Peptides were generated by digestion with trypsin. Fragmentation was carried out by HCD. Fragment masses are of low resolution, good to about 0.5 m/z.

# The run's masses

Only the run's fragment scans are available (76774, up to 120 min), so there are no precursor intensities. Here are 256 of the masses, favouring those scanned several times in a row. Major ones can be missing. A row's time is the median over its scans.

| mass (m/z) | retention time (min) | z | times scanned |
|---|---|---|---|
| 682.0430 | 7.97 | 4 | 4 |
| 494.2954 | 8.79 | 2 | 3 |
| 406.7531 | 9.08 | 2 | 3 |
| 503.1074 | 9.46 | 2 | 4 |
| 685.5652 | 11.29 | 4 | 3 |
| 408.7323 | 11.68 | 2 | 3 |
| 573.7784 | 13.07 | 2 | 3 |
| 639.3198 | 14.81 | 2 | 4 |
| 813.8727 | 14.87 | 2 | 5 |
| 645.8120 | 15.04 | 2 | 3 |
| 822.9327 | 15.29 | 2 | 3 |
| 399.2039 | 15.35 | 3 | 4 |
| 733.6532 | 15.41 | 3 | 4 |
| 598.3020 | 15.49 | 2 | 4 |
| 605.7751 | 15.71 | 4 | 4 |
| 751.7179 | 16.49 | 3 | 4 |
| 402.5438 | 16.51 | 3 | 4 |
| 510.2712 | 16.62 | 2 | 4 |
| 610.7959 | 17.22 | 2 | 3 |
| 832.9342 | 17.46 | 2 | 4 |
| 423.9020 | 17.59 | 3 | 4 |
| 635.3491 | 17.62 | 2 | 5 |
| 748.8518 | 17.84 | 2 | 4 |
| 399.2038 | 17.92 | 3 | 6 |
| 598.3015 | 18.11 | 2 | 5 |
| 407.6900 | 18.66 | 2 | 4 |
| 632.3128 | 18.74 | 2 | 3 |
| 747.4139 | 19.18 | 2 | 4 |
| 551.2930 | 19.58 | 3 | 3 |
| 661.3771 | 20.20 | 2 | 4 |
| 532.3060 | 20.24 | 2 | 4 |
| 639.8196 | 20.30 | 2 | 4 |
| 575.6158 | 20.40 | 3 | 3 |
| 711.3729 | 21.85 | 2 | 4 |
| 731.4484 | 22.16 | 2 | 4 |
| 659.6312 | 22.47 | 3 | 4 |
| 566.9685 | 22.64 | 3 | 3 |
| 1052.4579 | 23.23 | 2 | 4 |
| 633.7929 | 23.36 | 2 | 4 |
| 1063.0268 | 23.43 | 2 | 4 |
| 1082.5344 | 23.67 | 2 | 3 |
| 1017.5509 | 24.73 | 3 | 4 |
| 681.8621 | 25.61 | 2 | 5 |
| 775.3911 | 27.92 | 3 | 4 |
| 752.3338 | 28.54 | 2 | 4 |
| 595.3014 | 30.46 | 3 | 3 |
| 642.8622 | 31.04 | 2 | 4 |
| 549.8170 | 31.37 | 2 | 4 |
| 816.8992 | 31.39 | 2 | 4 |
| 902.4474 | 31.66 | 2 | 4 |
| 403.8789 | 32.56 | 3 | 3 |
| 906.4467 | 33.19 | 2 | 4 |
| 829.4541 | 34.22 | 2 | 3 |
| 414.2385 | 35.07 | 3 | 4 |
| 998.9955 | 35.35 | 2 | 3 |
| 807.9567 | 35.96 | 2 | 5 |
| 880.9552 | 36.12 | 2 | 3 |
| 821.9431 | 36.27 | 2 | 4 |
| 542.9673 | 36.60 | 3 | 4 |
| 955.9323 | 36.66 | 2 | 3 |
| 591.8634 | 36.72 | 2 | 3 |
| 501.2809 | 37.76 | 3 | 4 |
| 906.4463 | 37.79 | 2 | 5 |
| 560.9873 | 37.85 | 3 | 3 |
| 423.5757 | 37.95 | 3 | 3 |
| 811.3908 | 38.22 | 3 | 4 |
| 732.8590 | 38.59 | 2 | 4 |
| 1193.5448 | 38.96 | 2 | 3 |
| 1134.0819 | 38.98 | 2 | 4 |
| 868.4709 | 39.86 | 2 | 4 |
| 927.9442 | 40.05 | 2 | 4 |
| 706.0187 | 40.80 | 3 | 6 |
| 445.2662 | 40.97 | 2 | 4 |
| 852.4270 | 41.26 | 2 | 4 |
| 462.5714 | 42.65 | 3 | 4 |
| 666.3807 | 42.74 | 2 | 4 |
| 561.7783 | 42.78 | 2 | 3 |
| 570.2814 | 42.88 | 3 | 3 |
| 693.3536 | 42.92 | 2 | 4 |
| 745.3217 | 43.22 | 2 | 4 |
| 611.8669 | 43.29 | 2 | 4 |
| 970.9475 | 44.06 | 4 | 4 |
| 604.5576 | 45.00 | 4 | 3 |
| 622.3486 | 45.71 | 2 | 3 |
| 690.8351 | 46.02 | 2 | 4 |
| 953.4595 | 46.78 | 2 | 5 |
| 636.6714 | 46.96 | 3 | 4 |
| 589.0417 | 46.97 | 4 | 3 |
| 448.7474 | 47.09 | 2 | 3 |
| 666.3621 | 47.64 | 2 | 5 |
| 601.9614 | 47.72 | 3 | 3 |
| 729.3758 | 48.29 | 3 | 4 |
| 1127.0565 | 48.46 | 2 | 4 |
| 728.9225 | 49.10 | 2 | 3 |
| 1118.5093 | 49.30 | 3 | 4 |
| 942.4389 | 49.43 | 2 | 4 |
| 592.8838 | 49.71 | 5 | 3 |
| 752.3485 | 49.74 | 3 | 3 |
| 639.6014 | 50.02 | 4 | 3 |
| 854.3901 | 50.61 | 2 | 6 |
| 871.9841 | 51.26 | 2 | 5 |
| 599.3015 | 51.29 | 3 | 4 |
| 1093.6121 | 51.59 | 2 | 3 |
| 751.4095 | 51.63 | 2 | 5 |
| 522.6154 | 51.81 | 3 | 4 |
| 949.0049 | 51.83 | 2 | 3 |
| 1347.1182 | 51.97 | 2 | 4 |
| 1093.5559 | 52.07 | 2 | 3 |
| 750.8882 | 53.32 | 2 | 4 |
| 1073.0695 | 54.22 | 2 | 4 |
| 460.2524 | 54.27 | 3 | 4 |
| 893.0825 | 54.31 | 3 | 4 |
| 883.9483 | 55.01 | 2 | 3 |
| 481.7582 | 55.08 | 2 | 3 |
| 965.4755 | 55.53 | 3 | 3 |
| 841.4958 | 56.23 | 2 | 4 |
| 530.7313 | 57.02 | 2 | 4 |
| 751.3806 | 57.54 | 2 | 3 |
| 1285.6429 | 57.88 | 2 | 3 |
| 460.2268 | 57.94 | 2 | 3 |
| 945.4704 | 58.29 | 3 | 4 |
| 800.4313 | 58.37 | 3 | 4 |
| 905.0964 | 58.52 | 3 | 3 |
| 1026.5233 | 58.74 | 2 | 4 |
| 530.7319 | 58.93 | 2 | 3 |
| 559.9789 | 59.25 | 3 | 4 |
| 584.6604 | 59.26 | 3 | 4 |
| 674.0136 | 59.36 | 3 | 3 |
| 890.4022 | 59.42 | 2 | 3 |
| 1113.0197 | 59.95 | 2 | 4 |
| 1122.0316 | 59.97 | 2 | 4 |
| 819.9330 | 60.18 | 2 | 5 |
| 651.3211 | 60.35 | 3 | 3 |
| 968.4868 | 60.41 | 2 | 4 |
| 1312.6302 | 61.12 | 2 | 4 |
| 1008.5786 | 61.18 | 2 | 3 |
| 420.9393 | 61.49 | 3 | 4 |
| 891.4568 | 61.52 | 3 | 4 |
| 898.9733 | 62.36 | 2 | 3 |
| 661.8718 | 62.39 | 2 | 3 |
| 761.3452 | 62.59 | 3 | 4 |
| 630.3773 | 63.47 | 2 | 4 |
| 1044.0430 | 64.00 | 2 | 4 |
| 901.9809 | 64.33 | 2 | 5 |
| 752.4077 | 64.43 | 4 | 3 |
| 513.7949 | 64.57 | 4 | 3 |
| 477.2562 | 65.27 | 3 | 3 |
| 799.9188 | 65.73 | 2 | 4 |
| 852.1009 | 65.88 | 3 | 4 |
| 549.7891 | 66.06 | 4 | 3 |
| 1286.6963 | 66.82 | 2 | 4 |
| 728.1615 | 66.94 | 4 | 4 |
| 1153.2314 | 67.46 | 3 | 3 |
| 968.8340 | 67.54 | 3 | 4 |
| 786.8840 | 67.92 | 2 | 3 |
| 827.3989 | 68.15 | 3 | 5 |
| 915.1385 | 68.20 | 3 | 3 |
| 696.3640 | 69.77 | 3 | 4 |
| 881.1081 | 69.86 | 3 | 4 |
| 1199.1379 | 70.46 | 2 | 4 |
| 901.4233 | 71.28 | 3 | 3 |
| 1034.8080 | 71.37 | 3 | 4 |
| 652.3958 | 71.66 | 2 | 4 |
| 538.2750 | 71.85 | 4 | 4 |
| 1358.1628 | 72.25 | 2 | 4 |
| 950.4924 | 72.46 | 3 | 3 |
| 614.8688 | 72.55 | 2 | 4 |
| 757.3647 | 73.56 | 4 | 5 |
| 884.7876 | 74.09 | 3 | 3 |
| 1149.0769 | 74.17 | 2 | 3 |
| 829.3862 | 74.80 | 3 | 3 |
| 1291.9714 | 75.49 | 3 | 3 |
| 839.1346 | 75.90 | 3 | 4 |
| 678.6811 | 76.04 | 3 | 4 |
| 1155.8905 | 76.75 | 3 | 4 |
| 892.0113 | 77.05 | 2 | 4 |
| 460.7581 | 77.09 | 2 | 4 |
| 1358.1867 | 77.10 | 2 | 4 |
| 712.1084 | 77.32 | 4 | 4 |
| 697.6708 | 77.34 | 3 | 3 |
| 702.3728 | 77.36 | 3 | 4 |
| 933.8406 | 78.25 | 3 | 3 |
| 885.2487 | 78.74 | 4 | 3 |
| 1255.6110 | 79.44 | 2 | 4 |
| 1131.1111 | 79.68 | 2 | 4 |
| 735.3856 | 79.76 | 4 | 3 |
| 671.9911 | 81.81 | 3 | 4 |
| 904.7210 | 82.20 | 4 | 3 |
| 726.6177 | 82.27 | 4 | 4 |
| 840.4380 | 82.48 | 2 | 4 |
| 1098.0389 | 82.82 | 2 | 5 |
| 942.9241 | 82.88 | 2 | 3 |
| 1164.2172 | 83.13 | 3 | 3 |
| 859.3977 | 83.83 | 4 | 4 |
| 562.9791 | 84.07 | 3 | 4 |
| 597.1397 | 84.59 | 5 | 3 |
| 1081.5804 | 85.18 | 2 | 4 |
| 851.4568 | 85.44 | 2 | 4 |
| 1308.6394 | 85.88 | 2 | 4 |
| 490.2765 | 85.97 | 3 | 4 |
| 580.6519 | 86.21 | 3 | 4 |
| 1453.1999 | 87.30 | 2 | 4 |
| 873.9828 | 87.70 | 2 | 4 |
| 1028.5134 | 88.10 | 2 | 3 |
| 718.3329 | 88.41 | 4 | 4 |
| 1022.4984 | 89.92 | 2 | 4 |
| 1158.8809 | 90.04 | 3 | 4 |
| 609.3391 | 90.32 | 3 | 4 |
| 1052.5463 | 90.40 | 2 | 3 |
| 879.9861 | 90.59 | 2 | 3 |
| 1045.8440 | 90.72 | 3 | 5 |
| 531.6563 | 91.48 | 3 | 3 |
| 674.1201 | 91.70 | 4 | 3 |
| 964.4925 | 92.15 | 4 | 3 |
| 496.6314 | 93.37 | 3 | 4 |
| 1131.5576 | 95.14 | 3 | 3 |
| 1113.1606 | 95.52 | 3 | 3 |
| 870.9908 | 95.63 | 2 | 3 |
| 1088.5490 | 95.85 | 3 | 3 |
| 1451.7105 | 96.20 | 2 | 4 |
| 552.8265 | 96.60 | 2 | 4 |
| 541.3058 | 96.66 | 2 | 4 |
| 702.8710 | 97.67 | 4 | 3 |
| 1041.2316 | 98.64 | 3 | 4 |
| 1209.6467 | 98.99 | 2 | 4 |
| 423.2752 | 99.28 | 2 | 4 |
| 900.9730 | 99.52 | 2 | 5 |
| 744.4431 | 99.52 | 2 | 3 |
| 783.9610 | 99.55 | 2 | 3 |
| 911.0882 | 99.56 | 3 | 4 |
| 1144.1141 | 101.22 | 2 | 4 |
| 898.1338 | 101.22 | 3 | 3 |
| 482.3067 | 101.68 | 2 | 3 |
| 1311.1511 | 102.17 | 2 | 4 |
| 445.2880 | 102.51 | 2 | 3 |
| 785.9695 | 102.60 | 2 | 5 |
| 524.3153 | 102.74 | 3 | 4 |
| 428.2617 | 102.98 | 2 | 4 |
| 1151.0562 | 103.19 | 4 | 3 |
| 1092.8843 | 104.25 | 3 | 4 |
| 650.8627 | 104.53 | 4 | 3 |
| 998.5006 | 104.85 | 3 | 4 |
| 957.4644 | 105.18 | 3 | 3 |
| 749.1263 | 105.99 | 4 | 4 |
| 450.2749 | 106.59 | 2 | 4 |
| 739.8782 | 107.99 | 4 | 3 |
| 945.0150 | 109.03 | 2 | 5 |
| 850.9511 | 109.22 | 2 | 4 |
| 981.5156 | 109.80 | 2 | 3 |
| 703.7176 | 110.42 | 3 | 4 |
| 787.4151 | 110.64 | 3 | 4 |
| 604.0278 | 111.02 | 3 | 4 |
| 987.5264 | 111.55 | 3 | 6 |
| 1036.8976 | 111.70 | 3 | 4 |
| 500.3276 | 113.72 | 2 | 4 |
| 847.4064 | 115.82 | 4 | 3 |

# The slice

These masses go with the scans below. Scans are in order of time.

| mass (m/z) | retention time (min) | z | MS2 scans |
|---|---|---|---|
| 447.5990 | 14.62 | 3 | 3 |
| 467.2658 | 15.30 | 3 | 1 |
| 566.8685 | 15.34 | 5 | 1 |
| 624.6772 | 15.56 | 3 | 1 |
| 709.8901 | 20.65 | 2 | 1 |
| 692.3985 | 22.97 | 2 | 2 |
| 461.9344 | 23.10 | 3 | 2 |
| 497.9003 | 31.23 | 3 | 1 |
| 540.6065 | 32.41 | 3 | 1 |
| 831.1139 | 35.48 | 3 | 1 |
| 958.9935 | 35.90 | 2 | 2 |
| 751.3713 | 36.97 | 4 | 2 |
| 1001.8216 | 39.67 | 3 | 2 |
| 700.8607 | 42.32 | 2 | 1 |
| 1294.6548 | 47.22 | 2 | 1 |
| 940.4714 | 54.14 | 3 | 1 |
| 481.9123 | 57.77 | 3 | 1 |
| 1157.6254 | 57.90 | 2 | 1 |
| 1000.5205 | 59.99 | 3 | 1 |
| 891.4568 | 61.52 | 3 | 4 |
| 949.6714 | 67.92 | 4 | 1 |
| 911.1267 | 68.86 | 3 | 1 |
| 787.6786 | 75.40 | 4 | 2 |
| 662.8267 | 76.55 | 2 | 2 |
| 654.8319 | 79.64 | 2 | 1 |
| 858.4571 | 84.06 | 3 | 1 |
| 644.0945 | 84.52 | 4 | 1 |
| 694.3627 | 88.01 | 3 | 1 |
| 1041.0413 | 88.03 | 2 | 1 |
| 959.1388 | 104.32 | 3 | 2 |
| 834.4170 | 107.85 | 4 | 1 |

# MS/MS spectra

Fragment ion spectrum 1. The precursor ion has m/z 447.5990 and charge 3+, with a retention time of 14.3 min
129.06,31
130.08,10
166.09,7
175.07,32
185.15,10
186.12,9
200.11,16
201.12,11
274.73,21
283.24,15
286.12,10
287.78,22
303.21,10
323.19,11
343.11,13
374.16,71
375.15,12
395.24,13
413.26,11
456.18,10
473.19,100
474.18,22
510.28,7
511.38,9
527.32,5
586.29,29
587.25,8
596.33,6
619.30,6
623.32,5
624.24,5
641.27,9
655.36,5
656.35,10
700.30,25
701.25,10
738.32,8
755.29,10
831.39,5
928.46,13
First choice: KGKVPMNIVAQR (firm)
Assigned peaks:
y4	473.19
y3	374.16
y1	175.07
y5	586.29
y6	700.30
y4 iso1	474.18
y8	928.46
b4-18	395.24
y3 iso1	375.15
b4	413.26
b9^3+	323.19
y2	303.21
y2-17 or a3	286.12
b7	755.29
y4-17 or y8-17^2+	456.18
y6 iso1	701.25
b6	641.27
b7-17	738.32
y5 iso1	587.25
b5	510.28
b6-18	623.32
y7	831.39

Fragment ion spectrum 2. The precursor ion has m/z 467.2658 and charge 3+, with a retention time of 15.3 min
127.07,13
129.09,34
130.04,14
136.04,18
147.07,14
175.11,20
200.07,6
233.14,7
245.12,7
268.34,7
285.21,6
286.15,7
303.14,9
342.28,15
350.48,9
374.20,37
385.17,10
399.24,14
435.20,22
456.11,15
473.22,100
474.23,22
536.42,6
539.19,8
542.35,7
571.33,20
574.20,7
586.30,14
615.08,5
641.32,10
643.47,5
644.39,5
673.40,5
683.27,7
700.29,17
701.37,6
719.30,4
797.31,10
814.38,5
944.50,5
Compared with scan 1, the neutral mass is about 59.00 Da heavier. Recurring here: that scan's y1, y2, y3, y4 and y5. Shifted by that mass: that scan's b7 to 814.38.
First choice: KGK(+43.01)VPM(+15.99)NIVAQR (fair) or K(+43.01)GKVPM(+15.99)NIVAQR (speculative) or (+43.01)-KGKVPM(+15.99)NIVAQR (speculative)
The site of the modification is ambiguous.
Assigned peaks (top candidate):
y4	473.22
y3	374.20
y4 iso1	474.23
y1	175.11
b6 or y6	700.29
b4 or y4-17	456.11
y5	586.30
b7-17	797.31
y2	303.14
y6^2+ or b6^2+	350.48
y2-17	286.15
y2-18	285.21
b7	814.38
y8	944.50

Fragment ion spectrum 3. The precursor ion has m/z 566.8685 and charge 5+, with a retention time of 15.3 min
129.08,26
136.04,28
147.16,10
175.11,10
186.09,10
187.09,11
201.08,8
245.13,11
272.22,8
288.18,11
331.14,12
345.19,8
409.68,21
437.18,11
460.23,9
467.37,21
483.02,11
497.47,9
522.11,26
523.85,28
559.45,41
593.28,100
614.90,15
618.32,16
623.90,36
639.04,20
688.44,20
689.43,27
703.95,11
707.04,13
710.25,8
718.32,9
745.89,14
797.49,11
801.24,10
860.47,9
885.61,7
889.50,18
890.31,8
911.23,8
First choice: ANGNARPETVTNDDEEALDEETKRR (firm)
Assigned peaks:
y9^2+	559.45
y10^2+	623.90
y8^2+	523.85
y5	689.43
y7^2+	467.37
y11^2+	688.44
y12^2+	745.89
y2	331.14
b2	186.09
y1	175.11
y14^2+	860.47
y5^2+	345.19

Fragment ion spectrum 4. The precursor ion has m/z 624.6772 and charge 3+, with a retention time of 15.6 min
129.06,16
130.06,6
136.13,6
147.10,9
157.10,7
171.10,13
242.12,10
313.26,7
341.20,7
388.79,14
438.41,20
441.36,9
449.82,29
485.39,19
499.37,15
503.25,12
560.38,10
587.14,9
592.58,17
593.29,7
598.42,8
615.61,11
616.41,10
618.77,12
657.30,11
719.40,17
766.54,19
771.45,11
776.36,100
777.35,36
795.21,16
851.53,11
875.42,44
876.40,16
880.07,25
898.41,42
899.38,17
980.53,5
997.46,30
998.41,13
First choice: IGAVKEGENVVGSETRVK (firm)
Assigned peaks:
y7	776.36
y8	875.42
b9	898.41
y7 iso1	777.35
b10	997.46
b9^2+	449.82
y17^2+	880.07
y8^2+	438.41
y14^2+	766.54
b9 iso1	899.38
y6	719.40
y1-18	129.06
y8 iso1	876.40
b10^2+	499.37
y7^2+	388.79
b10 iso1	998.41
b2	171.10
y4	503.25
p-18^3+	618.77
y16^2+	851.53
b3	242.12
y1	147.10
y17^3+	587.14
b6	598.42
a4	313.26
b4	341.20
b10-17	980.53

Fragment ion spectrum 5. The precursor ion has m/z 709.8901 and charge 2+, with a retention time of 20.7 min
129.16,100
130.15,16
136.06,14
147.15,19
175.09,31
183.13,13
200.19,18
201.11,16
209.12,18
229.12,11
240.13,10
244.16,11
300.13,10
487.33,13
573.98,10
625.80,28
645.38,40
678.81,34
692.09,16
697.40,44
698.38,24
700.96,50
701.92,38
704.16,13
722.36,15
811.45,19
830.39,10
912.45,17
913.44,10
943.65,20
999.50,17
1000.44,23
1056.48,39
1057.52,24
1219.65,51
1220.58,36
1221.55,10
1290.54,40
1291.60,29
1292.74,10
First choice: KAYGSTNPINVVR (firm)
Assigned peaks:
y11	1219.65
p-18^2+	700.96
y6	697.40
y12	1290.54
y10	1056.48
y11 iso1	1220.58
y1	175.09
y12 iso1	1291.60
y10 iso1	1057.52
y6 iso1	698.38
y7	811.45
b2	200.19
y8	912.45
y9	999.50
b7	722.36
imm(Y)	136.06
y4	487.33
b2-17	183.13
y8 iso1	913.44

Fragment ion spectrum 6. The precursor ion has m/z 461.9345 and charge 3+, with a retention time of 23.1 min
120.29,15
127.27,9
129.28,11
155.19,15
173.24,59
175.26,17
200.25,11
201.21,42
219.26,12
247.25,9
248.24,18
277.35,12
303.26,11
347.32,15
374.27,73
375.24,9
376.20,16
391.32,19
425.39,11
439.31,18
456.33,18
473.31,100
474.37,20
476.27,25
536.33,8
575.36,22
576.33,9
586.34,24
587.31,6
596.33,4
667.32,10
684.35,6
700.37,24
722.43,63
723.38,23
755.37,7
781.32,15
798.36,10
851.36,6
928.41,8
Compared with scan 1, this peptide measures about 43.01 Da heavier. The peaks in common include that scan's y1, y2, y3, y4, y5, y6 and y8. Moved by the same mass: scan 1's b6 to 684.35, b7 to 798.36.
First choice: KGK(+43.01)VPMNIVAQR (tentative) or K(+43.01)GKVPMNIVAQR (speculative) or (+43.01)-KGKVPMNIVAQR (speculative)
The site of the modification is ambiguous.
Assigned peaks (top candidate):
y4	473.31
y3	374.27
y5	586.34
y6	700.37
y4 iso1	474.37
b4-17	439.31
y1	175.26
b5^2+	277.35
y2	303.26
b7	798.36
y3 iso1	375.24
y8	928.41
b5-17	536.33
y5 iso1	587.31
b6	684.35
b11-18^2+	596.33

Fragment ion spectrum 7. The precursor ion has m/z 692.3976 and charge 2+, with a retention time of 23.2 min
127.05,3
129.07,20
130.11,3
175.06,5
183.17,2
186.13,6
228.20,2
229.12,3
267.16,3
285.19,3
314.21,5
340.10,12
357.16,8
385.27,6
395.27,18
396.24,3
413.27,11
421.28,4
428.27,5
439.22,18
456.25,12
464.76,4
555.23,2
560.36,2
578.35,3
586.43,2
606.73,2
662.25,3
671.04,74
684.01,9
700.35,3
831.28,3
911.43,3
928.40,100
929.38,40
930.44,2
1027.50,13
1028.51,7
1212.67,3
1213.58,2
First choice: unassigned

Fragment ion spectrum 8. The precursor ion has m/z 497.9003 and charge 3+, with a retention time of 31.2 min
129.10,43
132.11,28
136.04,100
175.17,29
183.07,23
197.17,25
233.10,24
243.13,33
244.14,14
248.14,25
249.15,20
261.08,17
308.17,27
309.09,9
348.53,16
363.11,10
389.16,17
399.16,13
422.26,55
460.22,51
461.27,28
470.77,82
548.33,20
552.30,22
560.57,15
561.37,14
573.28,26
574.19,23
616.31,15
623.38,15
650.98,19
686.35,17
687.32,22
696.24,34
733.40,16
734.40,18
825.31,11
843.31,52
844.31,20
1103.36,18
First choice: ASRHEDFPYQEI (firm)
Assigned peaks:
imm(Y)	136.04
b8^2+	470.77
b7^2+	422.26
b7	843.31
b6	696.24
y2-18	243.13
y1	132.11
b6^3+	233.10
y4 or b9^2+	552.30
b7 iso1	844.31
b9	1103.36
y2	261.08
y3	389.16
b6^2+	348.53
b10^2+	616.31
b7-18	825.31

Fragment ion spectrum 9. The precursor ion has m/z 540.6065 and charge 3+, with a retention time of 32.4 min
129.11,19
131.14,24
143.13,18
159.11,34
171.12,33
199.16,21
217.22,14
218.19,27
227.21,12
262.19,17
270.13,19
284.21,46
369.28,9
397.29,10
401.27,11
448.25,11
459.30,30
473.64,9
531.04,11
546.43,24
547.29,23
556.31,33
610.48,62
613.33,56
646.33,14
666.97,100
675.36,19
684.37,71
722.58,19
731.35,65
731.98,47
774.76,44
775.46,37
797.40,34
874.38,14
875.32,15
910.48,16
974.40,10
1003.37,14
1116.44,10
First choice: ASELQRMETDLQAK (firm)
Assigned peaks:
y11^2+	666.97
y12^2+	731.35
y10^2+	610.48
y13^2+	774.76
b2	159.11
y4	459.30
y2	218.19
a2	131.14
y9^2+	546.43
y6	675.36
y12-18^2+	722.58
b3-18	270.13
y1-18	129.11
b4	401.27
b8^2+	473.64

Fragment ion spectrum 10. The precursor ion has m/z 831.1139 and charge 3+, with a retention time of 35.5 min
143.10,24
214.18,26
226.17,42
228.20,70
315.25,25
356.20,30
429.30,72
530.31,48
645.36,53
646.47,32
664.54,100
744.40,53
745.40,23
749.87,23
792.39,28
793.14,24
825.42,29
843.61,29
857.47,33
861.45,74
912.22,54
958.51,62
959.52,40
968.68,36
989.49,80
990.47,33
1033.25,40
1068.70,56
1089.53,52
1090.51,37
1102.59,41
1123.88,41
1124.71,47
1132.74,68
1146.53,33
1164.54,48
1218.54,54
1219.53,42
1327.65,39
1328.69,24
First choice: VQQAELHTGSLPQIQSTALRGEK (firm)
Assigned peaks:
y12^2+	664.54
y9	989.49
y8	861.45
b2	228.20
y21^2+	1132.74
y20^2+	1068.70
y17^2+	912.22
b11	1164.54
y10	1102.59
y19^2+	1033.25
y12	1327.65
y18^2+	968.68
y9 iso1	990.47
b3	356.20
y16^2+	843.61
p-18^3+	825.42
b4^2+	214.18
y3-18	315.25
y15^2+	793.14
y12 iso1	1328.69

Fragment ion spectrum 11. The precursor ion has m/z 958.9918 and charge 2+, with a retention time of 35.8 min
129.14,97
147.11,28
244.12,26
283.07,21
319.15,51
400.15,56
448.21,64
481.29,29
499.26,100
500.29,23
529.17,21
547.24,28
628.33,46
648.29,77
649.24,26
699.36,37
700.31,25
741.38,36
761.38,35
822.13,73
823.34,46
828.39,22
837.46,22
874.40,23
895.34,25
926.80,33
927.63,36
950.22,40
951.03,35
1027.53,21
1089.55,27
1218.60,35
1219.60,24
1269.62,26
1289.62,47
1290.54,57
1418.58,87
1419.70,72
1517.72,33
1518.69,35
First choice: VGDKVEAEQSLITVEGDK (firm)
Assigned peaks:
b5	499.26
a2 or y1-18	129.14
y13	1418.58
y6	648.29
y13 iso1	1419.70
y4	448.21
b4	400.15
y3	319.15
y12	1289.62
b6	628.33
p-18^2+	950.22
b7	699.36
y11	1218.60
y14 iso1	1518.69
y7	761.38
y14	1517.72
b5-18	481.29
y1	147.11
y5	547.24
y10	1089.55
a3 or y2-18	244.12
b12	1269.62
y6 iso1	649.24
y11 iso1	1219.60
y8	874.40
b5 iso1	500.29
b8	828.39
y5-18	529.17

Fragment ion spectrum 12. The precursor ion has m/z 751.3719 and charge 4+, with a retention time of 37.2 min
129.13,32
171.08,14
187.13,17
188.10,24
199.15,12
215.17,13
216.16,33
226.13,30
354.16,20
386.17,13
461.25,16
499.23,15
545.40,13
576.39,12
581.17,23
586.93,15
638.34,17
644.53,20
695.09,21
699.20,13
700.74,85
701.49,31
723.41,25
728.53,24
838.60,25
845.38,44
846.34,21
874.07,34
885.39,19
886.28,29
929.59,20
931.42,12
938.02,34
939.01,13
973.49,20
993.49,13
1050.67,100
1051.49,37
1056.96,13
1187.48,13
First choice: NTSTINNGTPQQAQSMAATIKPGDDWKK (good)
Assigned peaks:
y19^2+	1050.67
y19^3+	700.74
y7	845.38
y16^2+	874.07
y17^2+	938.02
b2	216.16
y1-18	129.13
b9-17	886.28
y15^2+	838.60
a2	188.10
b14^2+	728.53
y7 iso1	846.34
y8	973.49
b9-18	885.39
y3	461.25
b5-18	499.23
y10	1187.48
b4-18	386.17
b2-17	199.15
y4	576.39

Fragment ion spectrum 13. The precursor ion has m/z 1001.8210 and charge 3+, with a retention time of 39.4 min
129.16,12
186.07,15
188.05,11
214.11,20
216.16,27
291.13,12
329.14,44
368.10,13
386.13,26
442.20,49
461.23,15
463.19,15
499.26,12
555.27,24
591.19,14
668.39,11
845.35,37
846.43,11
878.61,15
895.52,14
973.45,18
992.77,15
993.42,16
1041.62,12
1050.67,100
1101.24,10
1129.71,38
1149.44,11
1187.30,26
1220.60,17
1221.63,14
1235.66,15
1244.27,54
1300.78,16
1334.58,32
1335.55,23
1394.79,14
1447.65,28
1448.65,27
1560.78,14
Relative to scan 12, this peptide measures about 0.98 Da heavier. Recurring here: that scan's b2, y3, y7, y8 and y19^2+.
First choice: NTSTINN(+0.98)GTPQQAQSMAATIKPGDDWKK (tentative) or NTSTIN(+0.98)NGTPQQAQSMAATIKPGDDWKK (speculative) or NTSTINNGTPQQAQ(+0.98)SMAATIKPGDDWKK (speculative) or NTSTINNGTPQQ(+0.98)AQSMAATIKPGDDWKK (speculative)
The site of the modification is ambiguous.
Assigned peaks (top candidate):
y19^2+	1050.67
y23^2+	1244.27
y21^2+	1129.71
y7	845.35
b2	216.16
y22^2+	1187.30
b4-18	386.13
y8	973.45
y18-17^2+ or y18-18^2+	993.42
y24^2+	1300.78
y3	461.23
y26^2+	1394.79
b5-18	499.26
y1-18 or y2-18^2+	129.16
y19-18^2+	1041.62
y18^3+	668.39
a2	188.05
y7 iso1	846.43
y20^2+	1101.24

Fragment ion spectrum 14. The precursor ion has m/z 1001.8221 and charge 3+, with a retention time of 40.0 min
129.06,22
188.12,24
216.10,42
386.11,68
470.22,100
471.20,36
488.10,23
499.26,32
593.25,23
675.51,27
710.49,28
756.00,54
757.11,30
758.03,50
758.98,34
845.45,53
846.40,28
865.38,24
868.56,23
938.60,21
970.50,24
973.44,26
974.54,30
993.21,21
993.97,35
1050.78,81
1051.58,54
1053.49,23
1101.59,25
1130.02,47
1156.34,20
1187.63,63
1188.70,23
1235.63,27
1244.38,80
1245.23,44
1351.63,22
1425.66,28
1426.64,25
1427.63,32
First choice: NTSTINNGTPQQ(+0.98)AQSMAATIKPGDDWKK (speculative) or NTSTINNGTPQQAQ(+0.98)SMAATIKPGDDWKK (speculative) or NTSTINNGTPQ(+0.98)QAQSMAATIKPGDDWKK (speculative) or NTSTINN(+0.98)GTPQQAQSMAATIKPGDDWKK (speculative)
The site of the modification is ambiguous.
Assigned peaks (top candidate):
y19^2+	1050.78
y23^2+	1244.38
b4-18	386.11
y10	1187.63
y7	845.45
y21^2+	1130.02
b2	216.10
b5-18	499.26
y7 iso1	846.40
y8	973.44
y20^2+	1101.59
a2	188.12
y10 iso1	1188.70
y1-18	129.06
y25^2+	1351.63
y17^2+	938.60

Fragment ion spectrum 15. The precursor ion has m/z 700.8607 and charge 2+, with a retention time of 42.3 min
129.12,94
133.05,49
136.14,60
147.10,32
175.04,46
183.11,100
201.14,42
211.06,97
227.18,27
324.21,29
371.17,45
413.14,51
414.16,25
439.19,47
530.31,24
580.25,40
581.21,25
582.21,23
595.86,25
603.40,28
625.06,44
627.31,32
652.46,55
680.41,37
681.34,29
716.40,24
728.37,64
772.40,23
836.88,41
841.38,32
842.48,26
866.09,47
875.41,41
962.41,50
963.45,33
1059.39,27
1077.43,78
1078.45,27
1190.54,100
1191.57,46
First choice: PLLDSFTVDHTR (firm)
Assigned peaks:
a2	183.11
y10	1190.54
b2	211.06
y9	1077.43
y6	728.37
y11^2+	652.46
y3	413.14
y8	962.41
b4	439.19
y10 iso1	1191.57
y1	175.04
y7	875.41
y8 iso1	963.45
y5	627.31
b3	324.21
y9 iso1	1078.45
y9-18	1059.39
y10^2+	595.86
y9-18^2+	530.31

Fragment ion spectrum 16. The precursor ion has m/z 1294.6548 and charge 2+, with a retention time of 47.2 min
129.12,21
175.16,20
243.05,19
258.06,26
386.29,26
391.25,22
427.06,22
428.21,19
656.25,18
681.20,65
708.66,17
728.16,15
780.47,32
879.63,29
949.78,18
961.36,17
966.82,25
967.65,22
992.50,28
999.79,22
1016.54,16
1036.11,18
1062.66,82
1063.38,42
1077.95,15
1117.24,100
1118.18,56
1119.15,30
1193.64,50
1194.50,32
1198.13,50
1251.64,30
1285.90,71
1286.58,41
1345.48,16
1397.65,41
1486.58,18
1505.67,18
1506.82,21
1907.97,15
First choice: NQANLDIAEIRQQQSVVNYEQK (fair) or NQANLDLAEIRQQQSVVNYEQK (speculative)
The I/L forms fit the peaks equally well.
Assigned peaks (top candidate):
p-18^2+	1285.90
y5	681.20
p-17^2+	1286.58
y6	780.47
y7	879.63
y2-17	258.06
y3-18	386.29
y8 or y16^2+	966.82
y12	1506.82
y1-18	129.12
b2	243.05
b6	656.25
b17	1907.97

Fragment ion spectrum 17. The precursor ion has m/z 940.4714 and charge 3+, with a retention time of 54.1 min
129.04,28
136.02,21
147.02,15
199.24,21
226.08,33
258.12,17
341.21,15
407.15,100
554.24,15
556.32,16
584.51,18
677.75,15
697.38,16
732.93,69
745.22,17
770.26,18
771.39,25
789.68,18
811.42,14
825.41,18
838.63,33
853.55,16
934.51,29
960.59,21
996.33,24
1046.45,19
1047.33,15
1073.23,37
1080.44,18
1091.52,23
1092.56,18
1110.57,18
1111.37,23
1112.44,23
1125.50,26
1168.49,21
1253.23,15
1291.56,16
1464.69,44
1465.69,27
First choice: GGGGGGGGGGGGGGGSVSLLPGAAPSPQRLDLDK (tentative)
Assigned peaks:
y14^2+	732.93
y14	1464.69
p-18^3+	934.51
y1-18	129.04
y14 iso1	1465.69
y24^2+	1125.50
a14	771.39
b18-18	1111.37
y10	1168.49
y15^2+	789.68
b18-18^2+	556.32
y1	147.02

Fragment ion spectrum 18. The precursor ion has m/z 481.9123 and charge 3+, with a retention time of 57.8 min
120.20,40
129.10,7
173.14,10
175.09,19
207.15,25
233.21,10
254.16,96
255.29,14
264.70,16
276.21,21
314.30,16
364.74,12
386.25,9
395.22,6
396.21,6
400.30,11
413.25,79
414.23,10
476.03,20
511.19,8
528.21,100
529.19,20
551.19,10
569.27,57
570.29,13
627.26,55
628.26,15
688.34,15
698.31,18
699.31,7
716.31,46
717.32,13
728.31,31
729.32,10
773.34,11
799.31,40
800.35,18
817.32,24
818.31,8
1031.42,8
Compared with scan 15, the neutral mass is about 43.01 Da heavier. Shared peaks include scan 15's y1, y3, y5 and y6. Shifted by that mass: that scan's b2 to 254.16.
First choice: (+43.01)-PLLDSFTVDHTR (good)
Assigned peaks:
y4	528.21
b2	254.16
y3	413.25
b5	569.27
y5	627.26
b6	716.31
imm(F)	120.20
y6	728.31
y3^2+	207.15
b7	817.32
y2	276.21
y4 iso1	529.19
p-18^3+	476.03
y1	175.09
b6-18	698.31
y4^2+	264.70
y5^2+	314.30
y5 iso1	628.26
b5 iso1	570.29
b6 iso1	717.32
y6^2+	364.74
b7-18^2+	400.30
y3 iso1	414.23
y6 iso1	729.32
b5-18	551.19
y4-17	511.19
b9	1031.42
b7 iso1	818.31
b6-18 iso1	699.31
y3-18	395.22

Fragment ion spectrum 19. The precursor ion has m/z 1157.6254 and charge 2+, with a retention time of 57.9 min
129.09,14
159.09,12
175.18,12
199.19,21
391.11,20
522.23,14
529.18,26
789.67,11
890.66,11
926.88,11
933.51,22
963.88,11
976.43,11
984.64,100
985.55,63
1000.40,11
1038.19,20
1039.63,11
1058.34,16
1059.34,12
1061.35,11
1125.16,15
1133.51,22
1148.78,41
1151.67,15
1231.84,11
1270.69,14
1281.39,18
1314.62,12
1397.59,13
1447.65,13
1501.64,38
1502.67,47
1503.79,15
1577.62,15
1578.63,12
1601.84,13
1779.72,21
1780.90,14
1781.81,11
First choice: KTLAGLESSIQQGQQQLSELR (speculative) or KTIAGLESSIQQGQQQLSELR (speculative)
The I/L forms fit the peaks equally well.
Assigned peaks (top candidate):
y8-17	984.64
y8-17 iso1	985.55
p-18^2+	1148.78
y9	1058.34
y14	1601.84
y9 iso1	1059.34
y11	1314.62
y1	175.18
b10	1000.40

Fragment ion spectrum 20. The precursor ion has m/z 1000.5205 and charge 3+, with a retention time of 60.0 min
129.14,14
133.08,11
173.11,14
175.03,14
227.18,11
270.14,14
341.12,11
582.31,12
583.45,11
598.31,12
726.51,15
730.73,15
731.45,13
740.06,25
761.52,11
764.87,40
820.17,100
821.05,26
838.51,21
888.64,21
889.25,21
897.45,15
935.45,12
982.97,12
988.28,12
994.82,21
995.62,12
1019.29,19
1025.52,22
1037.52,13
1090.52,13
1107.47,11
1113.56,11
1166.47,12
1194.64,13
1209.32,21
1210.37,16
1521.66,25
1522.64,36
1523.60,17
First choice: EQIARGELKPGDALPTESALQTEFGVSR (good)
Assigned peaks:
y14	1521.66
b14^2+	740.06
b9	1025.52
p-18^3+	994.82
b23-18^2+	1209.32
b8	897.45
y1	175.03
y10-17	1090.52
y11	1194.64
b19^2+	982.97
b5	598.31
y19^2+	988.28
y14^2+	761.52
y10	1107.47

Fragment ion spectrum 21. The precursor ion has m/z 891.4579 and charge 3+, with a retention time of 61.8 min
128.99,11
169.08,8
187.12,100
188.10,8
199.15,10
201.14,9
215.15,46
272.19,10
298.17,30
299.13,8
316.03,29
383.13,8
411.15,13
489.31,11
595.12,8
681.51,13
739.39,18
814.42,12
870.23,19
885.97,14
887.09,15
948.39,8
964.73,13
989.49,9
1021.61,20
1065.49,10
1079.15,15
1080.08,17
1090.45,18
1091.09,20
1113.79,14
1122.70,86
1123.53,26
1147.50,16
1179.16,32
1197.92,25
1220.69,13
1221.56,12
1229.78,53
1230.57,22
First choice: TLTISDNGVGM(+15.99)TRDEVIDHLGTIAK (good)
Assigned peaks:
a2	187.12
y21^2+	1122.70
y23^2+	1229.78
b2	215.15
y22^2+	1179.16
b3-18	298.17
b3	316.03
y19^2+	1021.61
y7 or b14^2+	739.39
y20^2+	1079.15
y19^3+ or b13^2+	681.51
b4-18	411.15
y18^2+	964.73
y23-18^2+	1220.69
y1-18	128.99
y5	489.31
y2-17	201.14

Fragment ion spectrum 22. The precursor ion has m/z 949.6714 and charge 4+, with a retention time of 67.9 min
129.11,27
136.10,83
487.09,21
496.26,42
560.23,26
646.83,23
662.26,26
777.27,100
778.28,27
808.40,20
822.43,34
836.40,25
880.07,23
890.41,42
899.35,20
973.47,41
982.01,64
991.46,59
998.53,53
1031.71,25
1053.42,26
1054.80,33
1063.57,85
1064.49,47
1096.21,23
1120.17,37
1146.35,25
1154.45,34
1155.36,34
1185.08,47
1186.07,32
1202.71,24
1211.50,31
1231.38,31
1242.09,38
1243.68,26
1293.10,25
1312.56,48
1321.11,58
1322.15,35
First choice: REAYAADITYGTNNEYGFDYLRDNM(+15.99)AFSPEER as its M+1 isotope (fair) or REAYAADITYGTN(+0.98)NEYGFDYLRDNM(+15.99)AFSPEER (speculative)
The extra dalton could be deamidation or an isotope peak.
Assigned peaks (top candidate):
b7	777.27
y17^2+	1063.57
imm(Y)	136.10
y16^2+	982.01
b9	991.46
y22^2+	1321.11
b12	1312.56
y19^2+	1185.08
b8	890.41
b9^2+	496.26
y20^2+	1242.09
b10	1154.45
b11 or y10	1211.50
b7 iso1	778.28
a1	129.11
b6	662.26
y14^2+	880.07

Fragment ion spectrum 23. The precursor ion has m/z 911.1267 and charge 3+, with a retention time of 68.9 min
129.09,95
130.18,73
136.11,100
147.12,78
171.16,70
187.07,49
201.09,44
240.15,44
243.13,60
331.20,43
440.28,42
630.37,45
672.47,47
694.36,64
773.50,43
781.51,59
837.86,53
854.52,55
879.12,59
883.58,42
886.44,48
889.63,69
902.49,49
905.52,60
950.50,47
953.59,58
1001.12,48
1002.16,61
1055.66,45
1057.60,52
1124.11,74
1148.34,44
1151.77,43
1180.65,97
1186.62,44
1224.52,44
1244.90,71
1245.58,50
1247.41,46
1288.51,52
First choice: NKELMDNM(+15.99)RNVALEEQAVEAVLAK (fair) or NKELM(+15.99)DNMRNVALEEQAVEAVLAK (speculative)
The site of the modification is ambiguous.
Assigned peaks (top candidate):
y21^2+	1180.65
y1-18	129.09
y1	147.12
y20^2+	1124.11
b17^2+	1002.16
b2	243.13
p-18^3+	905.52
b14^2+	837.86
y10	1057.60
y22^2+ or b10-17	1245.58
b15^2+	902.49
y18^2+	1001.12
y6	630.37
y11	1186.62
b9	1148.34
b13^2+	773.50
b20^2+	1151.77
y3	331.20

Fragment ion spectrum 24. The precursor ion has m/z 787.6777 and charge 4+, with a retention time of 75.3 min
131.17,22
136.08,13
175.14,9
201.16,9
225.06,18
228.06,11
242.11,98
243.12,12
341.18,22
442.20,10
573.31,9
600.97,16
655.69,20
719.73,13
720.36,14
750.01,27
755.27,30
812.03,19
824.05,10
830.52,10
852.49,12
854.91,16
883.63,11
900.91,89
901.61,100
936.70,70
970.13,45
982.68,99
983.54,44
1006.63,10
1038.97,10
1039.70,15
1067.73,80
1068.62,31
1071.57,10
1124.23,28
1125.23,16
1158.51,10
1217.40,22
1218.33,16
First choice: IQVTGSEGELGIYPGHAPLLTAIKPGM(+15.99)IRI (fair) or IQVTGSEGELGIYPGHAPLLTAIKP(+15.99)GMIRI (speculative)
The site of the modification is ambiguous.
Assigned peaks (top candidate):
y18^2+	982.68
b2	242.11
y17^2+	900.91
y20^2+ or b21^2+	1067.73
y27^3+	936.70
b8-17 or y14^2+	755.27
y21^2+	1124.23
y21^3+	750.01
y23^2+	1217.40
b3	341.18
y18^3+	655.69
y23^3+	812.03
b2-17	225.06
y24^3+	854.91
imm(Y)	136.08
y16^2+	852.49
y15^2+	824.05
y7	830.52
b4	442.20
y19^2+	1038.97
b11	1071.57
y3^2+	201.16

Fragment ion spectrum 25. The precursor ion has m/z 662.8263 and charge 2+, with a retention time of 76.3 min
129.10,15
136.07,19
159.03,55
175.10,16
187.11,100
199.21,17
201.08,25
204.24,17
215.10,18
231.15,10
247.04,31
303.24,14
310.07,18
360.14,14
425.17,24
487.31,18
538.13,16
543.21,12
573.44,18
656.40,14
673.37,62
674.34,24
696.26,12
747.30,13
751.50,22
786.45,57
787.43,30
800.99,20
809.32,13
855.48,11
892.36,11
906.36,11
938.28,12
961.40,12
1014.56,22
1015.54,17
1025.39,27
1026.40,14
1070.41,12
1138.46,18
First choice: SVLSELDMM(+15.99)VGK (tentative) or SVLSELDM(+15.99)MVGK (tentative)
The site of the modification is ambiguous.
Assigned peaks (top candidate):
b2	187.11
a2	159.03
y9	1025.39
y10	1138.46
y2	204.24
y1-18	129.10
y9 iso1	1026.40
y3	303.24
y7	809.32
y6	696.26
y8	938.28

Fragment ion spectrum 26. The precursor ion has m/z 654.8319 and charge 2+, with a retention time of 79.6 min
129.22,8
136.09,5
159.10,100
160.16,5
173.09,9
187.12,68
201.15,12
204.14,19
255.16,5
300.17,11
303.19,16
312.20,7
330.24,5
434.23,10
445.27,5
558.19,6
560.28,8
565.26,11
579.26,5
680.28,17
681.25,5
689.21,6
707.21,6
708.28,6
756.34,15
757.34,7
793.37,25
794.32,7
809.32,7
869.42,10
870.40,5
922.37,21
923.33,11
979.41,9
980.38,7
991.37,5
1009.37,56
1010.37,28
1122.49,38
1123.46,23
First choice: SVLSELDMMVGK (firm)
Assigned peaks:
a2	159.10
b2	187.12
y9	1009.37
y10	1122.49
y9 iso1	1010.37
y7	793.37
y10 iso1	1123.46
y8	922.37
y2	204.14
y6	680.28
y3	303.19
b3	300.17
y8 iso1	923.33
y5	565.26
y4	434.23
y1-18	129.22
y7 iso1	794.32
y9-18	991.37
y6 iso1	681.25

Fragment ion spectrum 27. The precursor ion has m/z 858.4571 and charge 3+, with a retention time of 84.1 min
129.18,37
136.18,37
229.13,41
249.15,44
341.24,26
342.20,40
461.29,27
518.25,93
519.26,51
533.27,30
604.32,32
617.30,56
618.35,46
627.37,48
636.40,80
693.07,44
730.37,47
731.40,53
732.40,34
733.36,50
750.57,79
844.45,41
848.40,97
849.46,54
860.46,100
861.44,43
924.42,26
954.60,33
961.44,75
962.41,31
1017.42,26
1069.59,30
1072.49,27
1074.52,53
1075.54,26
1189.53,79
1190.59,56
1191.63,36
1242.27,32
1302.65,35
First choice: YIADRQLPDKAIDLIDEAASSIR (good)
Assigned peaks:
b7	860.46
y8	848.40
b11^2+	636.40
y11	1189.53
b13^2+	750.57
y9	961.44
y11 iso1	1190.59
y8 iso1	849.46
y10	1074.52
y7	733.36
b12^2+	693.07
a2	249.15
b7 iso1	861.44
imm(Y)	136.18
y12	1302.65
y6	604.32
y9 iso1	962.41
y5	533.27
b9	1072.49
y10 iso1	1075.54

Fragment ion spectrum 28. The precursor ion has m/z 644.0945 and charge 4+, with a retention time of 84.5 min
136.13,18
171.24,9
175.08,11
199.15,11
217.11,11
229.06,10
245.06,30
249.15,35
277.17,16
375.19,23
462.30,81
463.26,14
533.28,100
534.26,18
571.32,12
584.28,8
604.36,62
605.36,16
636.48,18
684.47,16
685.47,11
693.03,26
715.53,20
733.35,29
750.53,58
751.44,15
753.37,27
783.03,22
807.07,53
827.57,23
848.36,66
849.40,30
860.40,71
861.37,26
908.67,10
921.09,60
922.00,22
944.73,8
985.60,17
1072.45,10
Same neutral mass as scan 27, at another charge and at about the same time. The peaks in common include scan 27's b9, b11^2+, b12^2+, b13^2+, y5, y6, y7 and y8.
First choice: YIADRQLPDKAIDLIDEAASSIR (firm)
Assigned peaks:
y5	533.28
y4	462.30
b7	860.40
y8	848.36
y6	604.36
b16^2+	921.09
b13^2+	750.53
b14^2+	807.07
a2	249.15
y8 iso1	849.40
y7	733.35
b7 iso1	861.37
b12^2+	693.03
y3	375.19
b11^2+	636.48
imm(Y)	136.13
y5 iso1	534.26
b17^2+	985.60
b2	277.17
y6 iso1	605.36
y1	175.08
b9	1072.45

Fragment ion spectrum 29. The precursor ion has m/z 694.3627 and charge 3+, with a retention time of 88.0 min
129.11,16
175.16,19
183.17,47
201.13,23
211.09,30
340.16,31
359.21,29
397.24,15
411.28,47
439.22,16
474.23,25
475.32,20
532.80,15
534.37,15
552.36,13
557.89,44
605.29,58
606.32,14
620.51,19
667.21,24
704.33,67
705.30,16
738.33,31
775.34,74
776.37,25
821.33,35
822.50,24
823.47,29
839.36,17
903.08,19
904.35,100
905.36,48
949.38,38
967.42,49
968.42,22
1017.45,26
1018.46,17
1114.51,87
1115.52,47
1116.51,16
First choice: SIHTIDATQPLEAVMDAIR (firm)
Assigned peaks:
y8	904.35
y10	1114.51
y7	775.34
y6	704.33
y5	605.29
b9	967.42
y8 iso1	905.36
y10 iso1	1115.52
y10^2+	557.89
b9-18	949.38
b7	738.33
y3	359.21
y9	1017.45
y4	474.23
y7 iso1	776.37
b6	667.21
b2	201.13
b9 iso1	968.42
y1	175.16
b8	839.36
y9 iso1	1018.46
b4	439.22
y6 iso1	705.30
b10^2+	532.80
y5 iso1	606.32
b5	552.36

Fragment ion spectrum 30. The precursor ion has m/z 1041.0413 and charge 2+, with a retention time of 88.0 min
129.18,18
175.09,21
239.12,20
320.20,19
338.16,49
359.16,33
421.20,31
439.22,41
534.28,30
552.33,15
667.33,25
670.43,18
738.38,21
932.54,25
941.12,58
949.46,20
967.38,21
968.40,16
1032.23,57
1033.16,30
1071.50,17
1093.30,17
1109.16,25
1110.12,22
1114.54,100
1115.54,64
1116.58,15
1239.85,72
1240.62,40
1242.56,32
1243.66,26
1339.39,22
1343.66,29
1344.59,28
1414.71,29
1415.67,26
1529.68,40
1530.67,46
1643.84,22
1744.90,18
The same neutral mass as scan 29, at another charge and at about the same time. The peaks in common include that scan's b4, b5, b6, b7, b9, y1, y3 and y10.
First choice: SIHTIDATQPLEAVMDAIR (firm)
Assigned peaks:
y10	1114.54
y10 iso1	1115.54
y17^2+	941.12
p-18^2+	1032.23
b3	338.16
y14 iso1	1530.67
b4	439.22
y14	1529.68
y3	359.16
y11	1242.56
b4-18	421.20
b5-18	534.28
y13	1414.71
y12	1343.66
y12 iso1	1344.59
y11 iso1	1243.66
y13 iso1	1415.67
b6	667.33
b7	738.38
y1	175.09
b9	967.38
b9-18	949.46
b3-18	320.20
b9 iso1	968.40
b5	552.33

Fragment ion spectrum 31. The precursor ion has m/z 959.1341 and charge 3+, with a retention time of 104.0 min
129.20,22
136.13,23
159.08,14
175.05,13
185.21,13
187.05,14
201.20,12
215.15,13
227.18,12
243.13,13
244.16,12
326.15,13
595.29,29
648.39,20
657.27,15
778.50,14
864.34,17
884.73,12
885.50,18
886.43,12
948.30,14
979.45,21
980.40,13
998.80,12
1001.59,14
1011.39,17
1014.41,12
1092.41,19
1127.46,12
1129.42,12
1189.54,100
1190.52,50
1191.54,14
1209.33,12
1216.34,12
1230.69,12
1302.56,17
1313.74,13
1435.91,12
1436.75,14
First choice: DSHLGDFIEDTTLELPLDSATTESLR (good)
Assigned peaks:
y11	1189.54
y11 iso1	1190.52
y11^2+	595.29
y9	979.45
y10	1092.41
b8	885.50
y8	864.34
y12	1302.56
b14-18^2+	778.50
y9 iso1	980.40
y1	175.05
b9	1014.41
b10	1129.42
b4^2+	227.18
b8 iso1	886.43
b11	1230.69

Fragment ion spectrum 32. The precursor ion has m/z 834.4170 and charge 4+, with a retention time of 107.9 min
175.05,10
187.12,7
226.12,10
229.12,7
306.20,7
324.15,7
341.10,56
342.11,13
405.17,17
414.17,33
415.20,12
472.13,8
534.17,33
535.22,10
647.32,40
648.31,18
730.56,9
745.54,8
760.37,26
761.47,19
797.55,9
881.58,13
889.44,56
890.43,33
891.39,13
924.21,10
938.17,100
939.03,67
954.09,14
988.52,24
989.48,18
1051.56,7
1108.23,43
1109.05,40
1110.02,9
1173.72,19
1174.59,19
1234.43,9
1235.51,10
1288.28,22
First choice: LYHPISGIEMEWHAPIPQDMVELIEVMR as its M+1 isotope (fair) or LYHPISGIEMEWHAPIPEDMVELIEVMR (speculative)
The fragments do not clearly separate these candidates.
Assigned peaks (top candidate):
b16^2+	938.17
y7	889.44
b19^2+	1108.23
y5	647.32
y4	534.17
y7 iso1	890.43
b3	414.17
y6	760.37
y8	988.52
b20^2+	1173.72
y8 iso1	989.48
y5 iso1	648.31
y3	405.17
b15^2+ or b8	881.58
b3 iso1	415.20
y1	175.05
y4 iso1	535.22
y12^2+	730.56
y10	1234.43
b13^2+	797.55
y5^2+	324.15
y2	306.20

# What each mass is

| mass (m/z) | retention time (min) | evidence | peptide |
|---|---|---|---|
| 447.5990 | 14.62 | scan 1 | KGKVPMNIVAQR |
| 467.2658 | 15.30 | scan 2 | KGK(+43.01)VPM(+15.99)NIVAQR (site uncertain) |
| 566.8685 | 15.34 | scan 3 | ANGNARPETVTNDDEEALDEETKRR |
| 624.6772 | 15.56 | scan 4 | IGAVKEGENVVGSETRVK |
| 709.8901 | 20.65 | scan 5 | KAYGSTNPINVVR |
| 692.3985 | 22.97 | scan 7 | unknown |
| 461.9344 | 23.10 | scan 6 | KGK(+43.01)VPMNIVAQR (site uncertain) |
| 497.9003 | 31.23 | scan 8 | ASRHEDFPYQEI |
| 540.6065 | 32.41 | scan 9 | ASELQRMETDLQAK |
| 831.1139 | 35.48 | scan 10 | VQQAELHTGSLPQIQSTALRGEK |
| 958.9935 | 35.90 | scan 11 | VGDKVEAEQSLITVEGDK |
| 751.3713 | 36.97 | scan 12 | NTSTINNGTPQQAQSMAATIKPGDDWKK |
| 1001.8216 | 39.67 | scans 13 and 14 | NTSTINN(+0.98)GTPQQAQSMAATIKPGDDWKK (site uncertain) |
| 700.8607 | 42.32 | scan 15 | PLLDSFTVDHTR |
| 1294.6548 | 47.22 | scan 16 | NQANLDIAEIRQQQSVVNYEQK (I or L uncertain) |
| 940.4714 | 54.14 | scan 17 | GGGGGGGGGGGGGGGSVSLLPGAAPSPQRLDLDK (uncertain) |
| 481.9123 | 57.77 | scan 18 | (+43.01)-PLLDSFTVDHTR |
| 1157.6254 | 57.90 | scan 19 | KTLAGLESSIQQGQQQLSELR (only a guess) |
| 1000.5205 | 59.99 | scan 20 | EQIARGELKPGDALPTESALQTEFGVSR |
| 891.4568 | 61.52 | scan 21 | TLTISDNGVGM(+15.99)TRDEVIDHLGTIAK |
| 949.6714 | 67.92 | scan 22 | REAYAADITYGTNNEYGFDYLRDNM(+15.99)AFSPEER as its M+1 isotope (uncertain) |
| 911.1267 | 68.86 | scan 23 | NKELMDNM(+15.99)RNVALEEQAVEAVLAK (site uncertain) |
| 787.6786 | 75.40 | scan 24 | IQVTGSEGELGIYPGHAPLLTAIKPGM(+15.99)IRI (site uncertain) |
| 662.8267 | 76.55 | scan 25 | SVLSELDMM(+15.99)VGK (site uncertain) |
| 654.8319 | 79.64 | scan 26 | SVLSELDMMVGK |
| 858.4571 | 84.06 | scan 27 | YIADRQLPDKAIDLIDEAASSIR |
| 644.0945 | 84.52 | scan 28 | YIADRQLPDKAIDLIDEAASSIR |
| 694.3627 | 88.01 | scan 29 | SIHTIDATQPLEAVMDAIR |
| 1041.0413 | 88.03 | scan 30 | SIHTIDATQPLEAVMDAIR |
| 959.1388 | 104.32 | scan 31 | DSHLGDFIEDTTLELPLDSATTESLR |
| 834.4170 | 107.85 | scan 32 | LYHPISGIEMEWHAPIPQDMVELIEVMR as its M+1 isotope (uncertain) |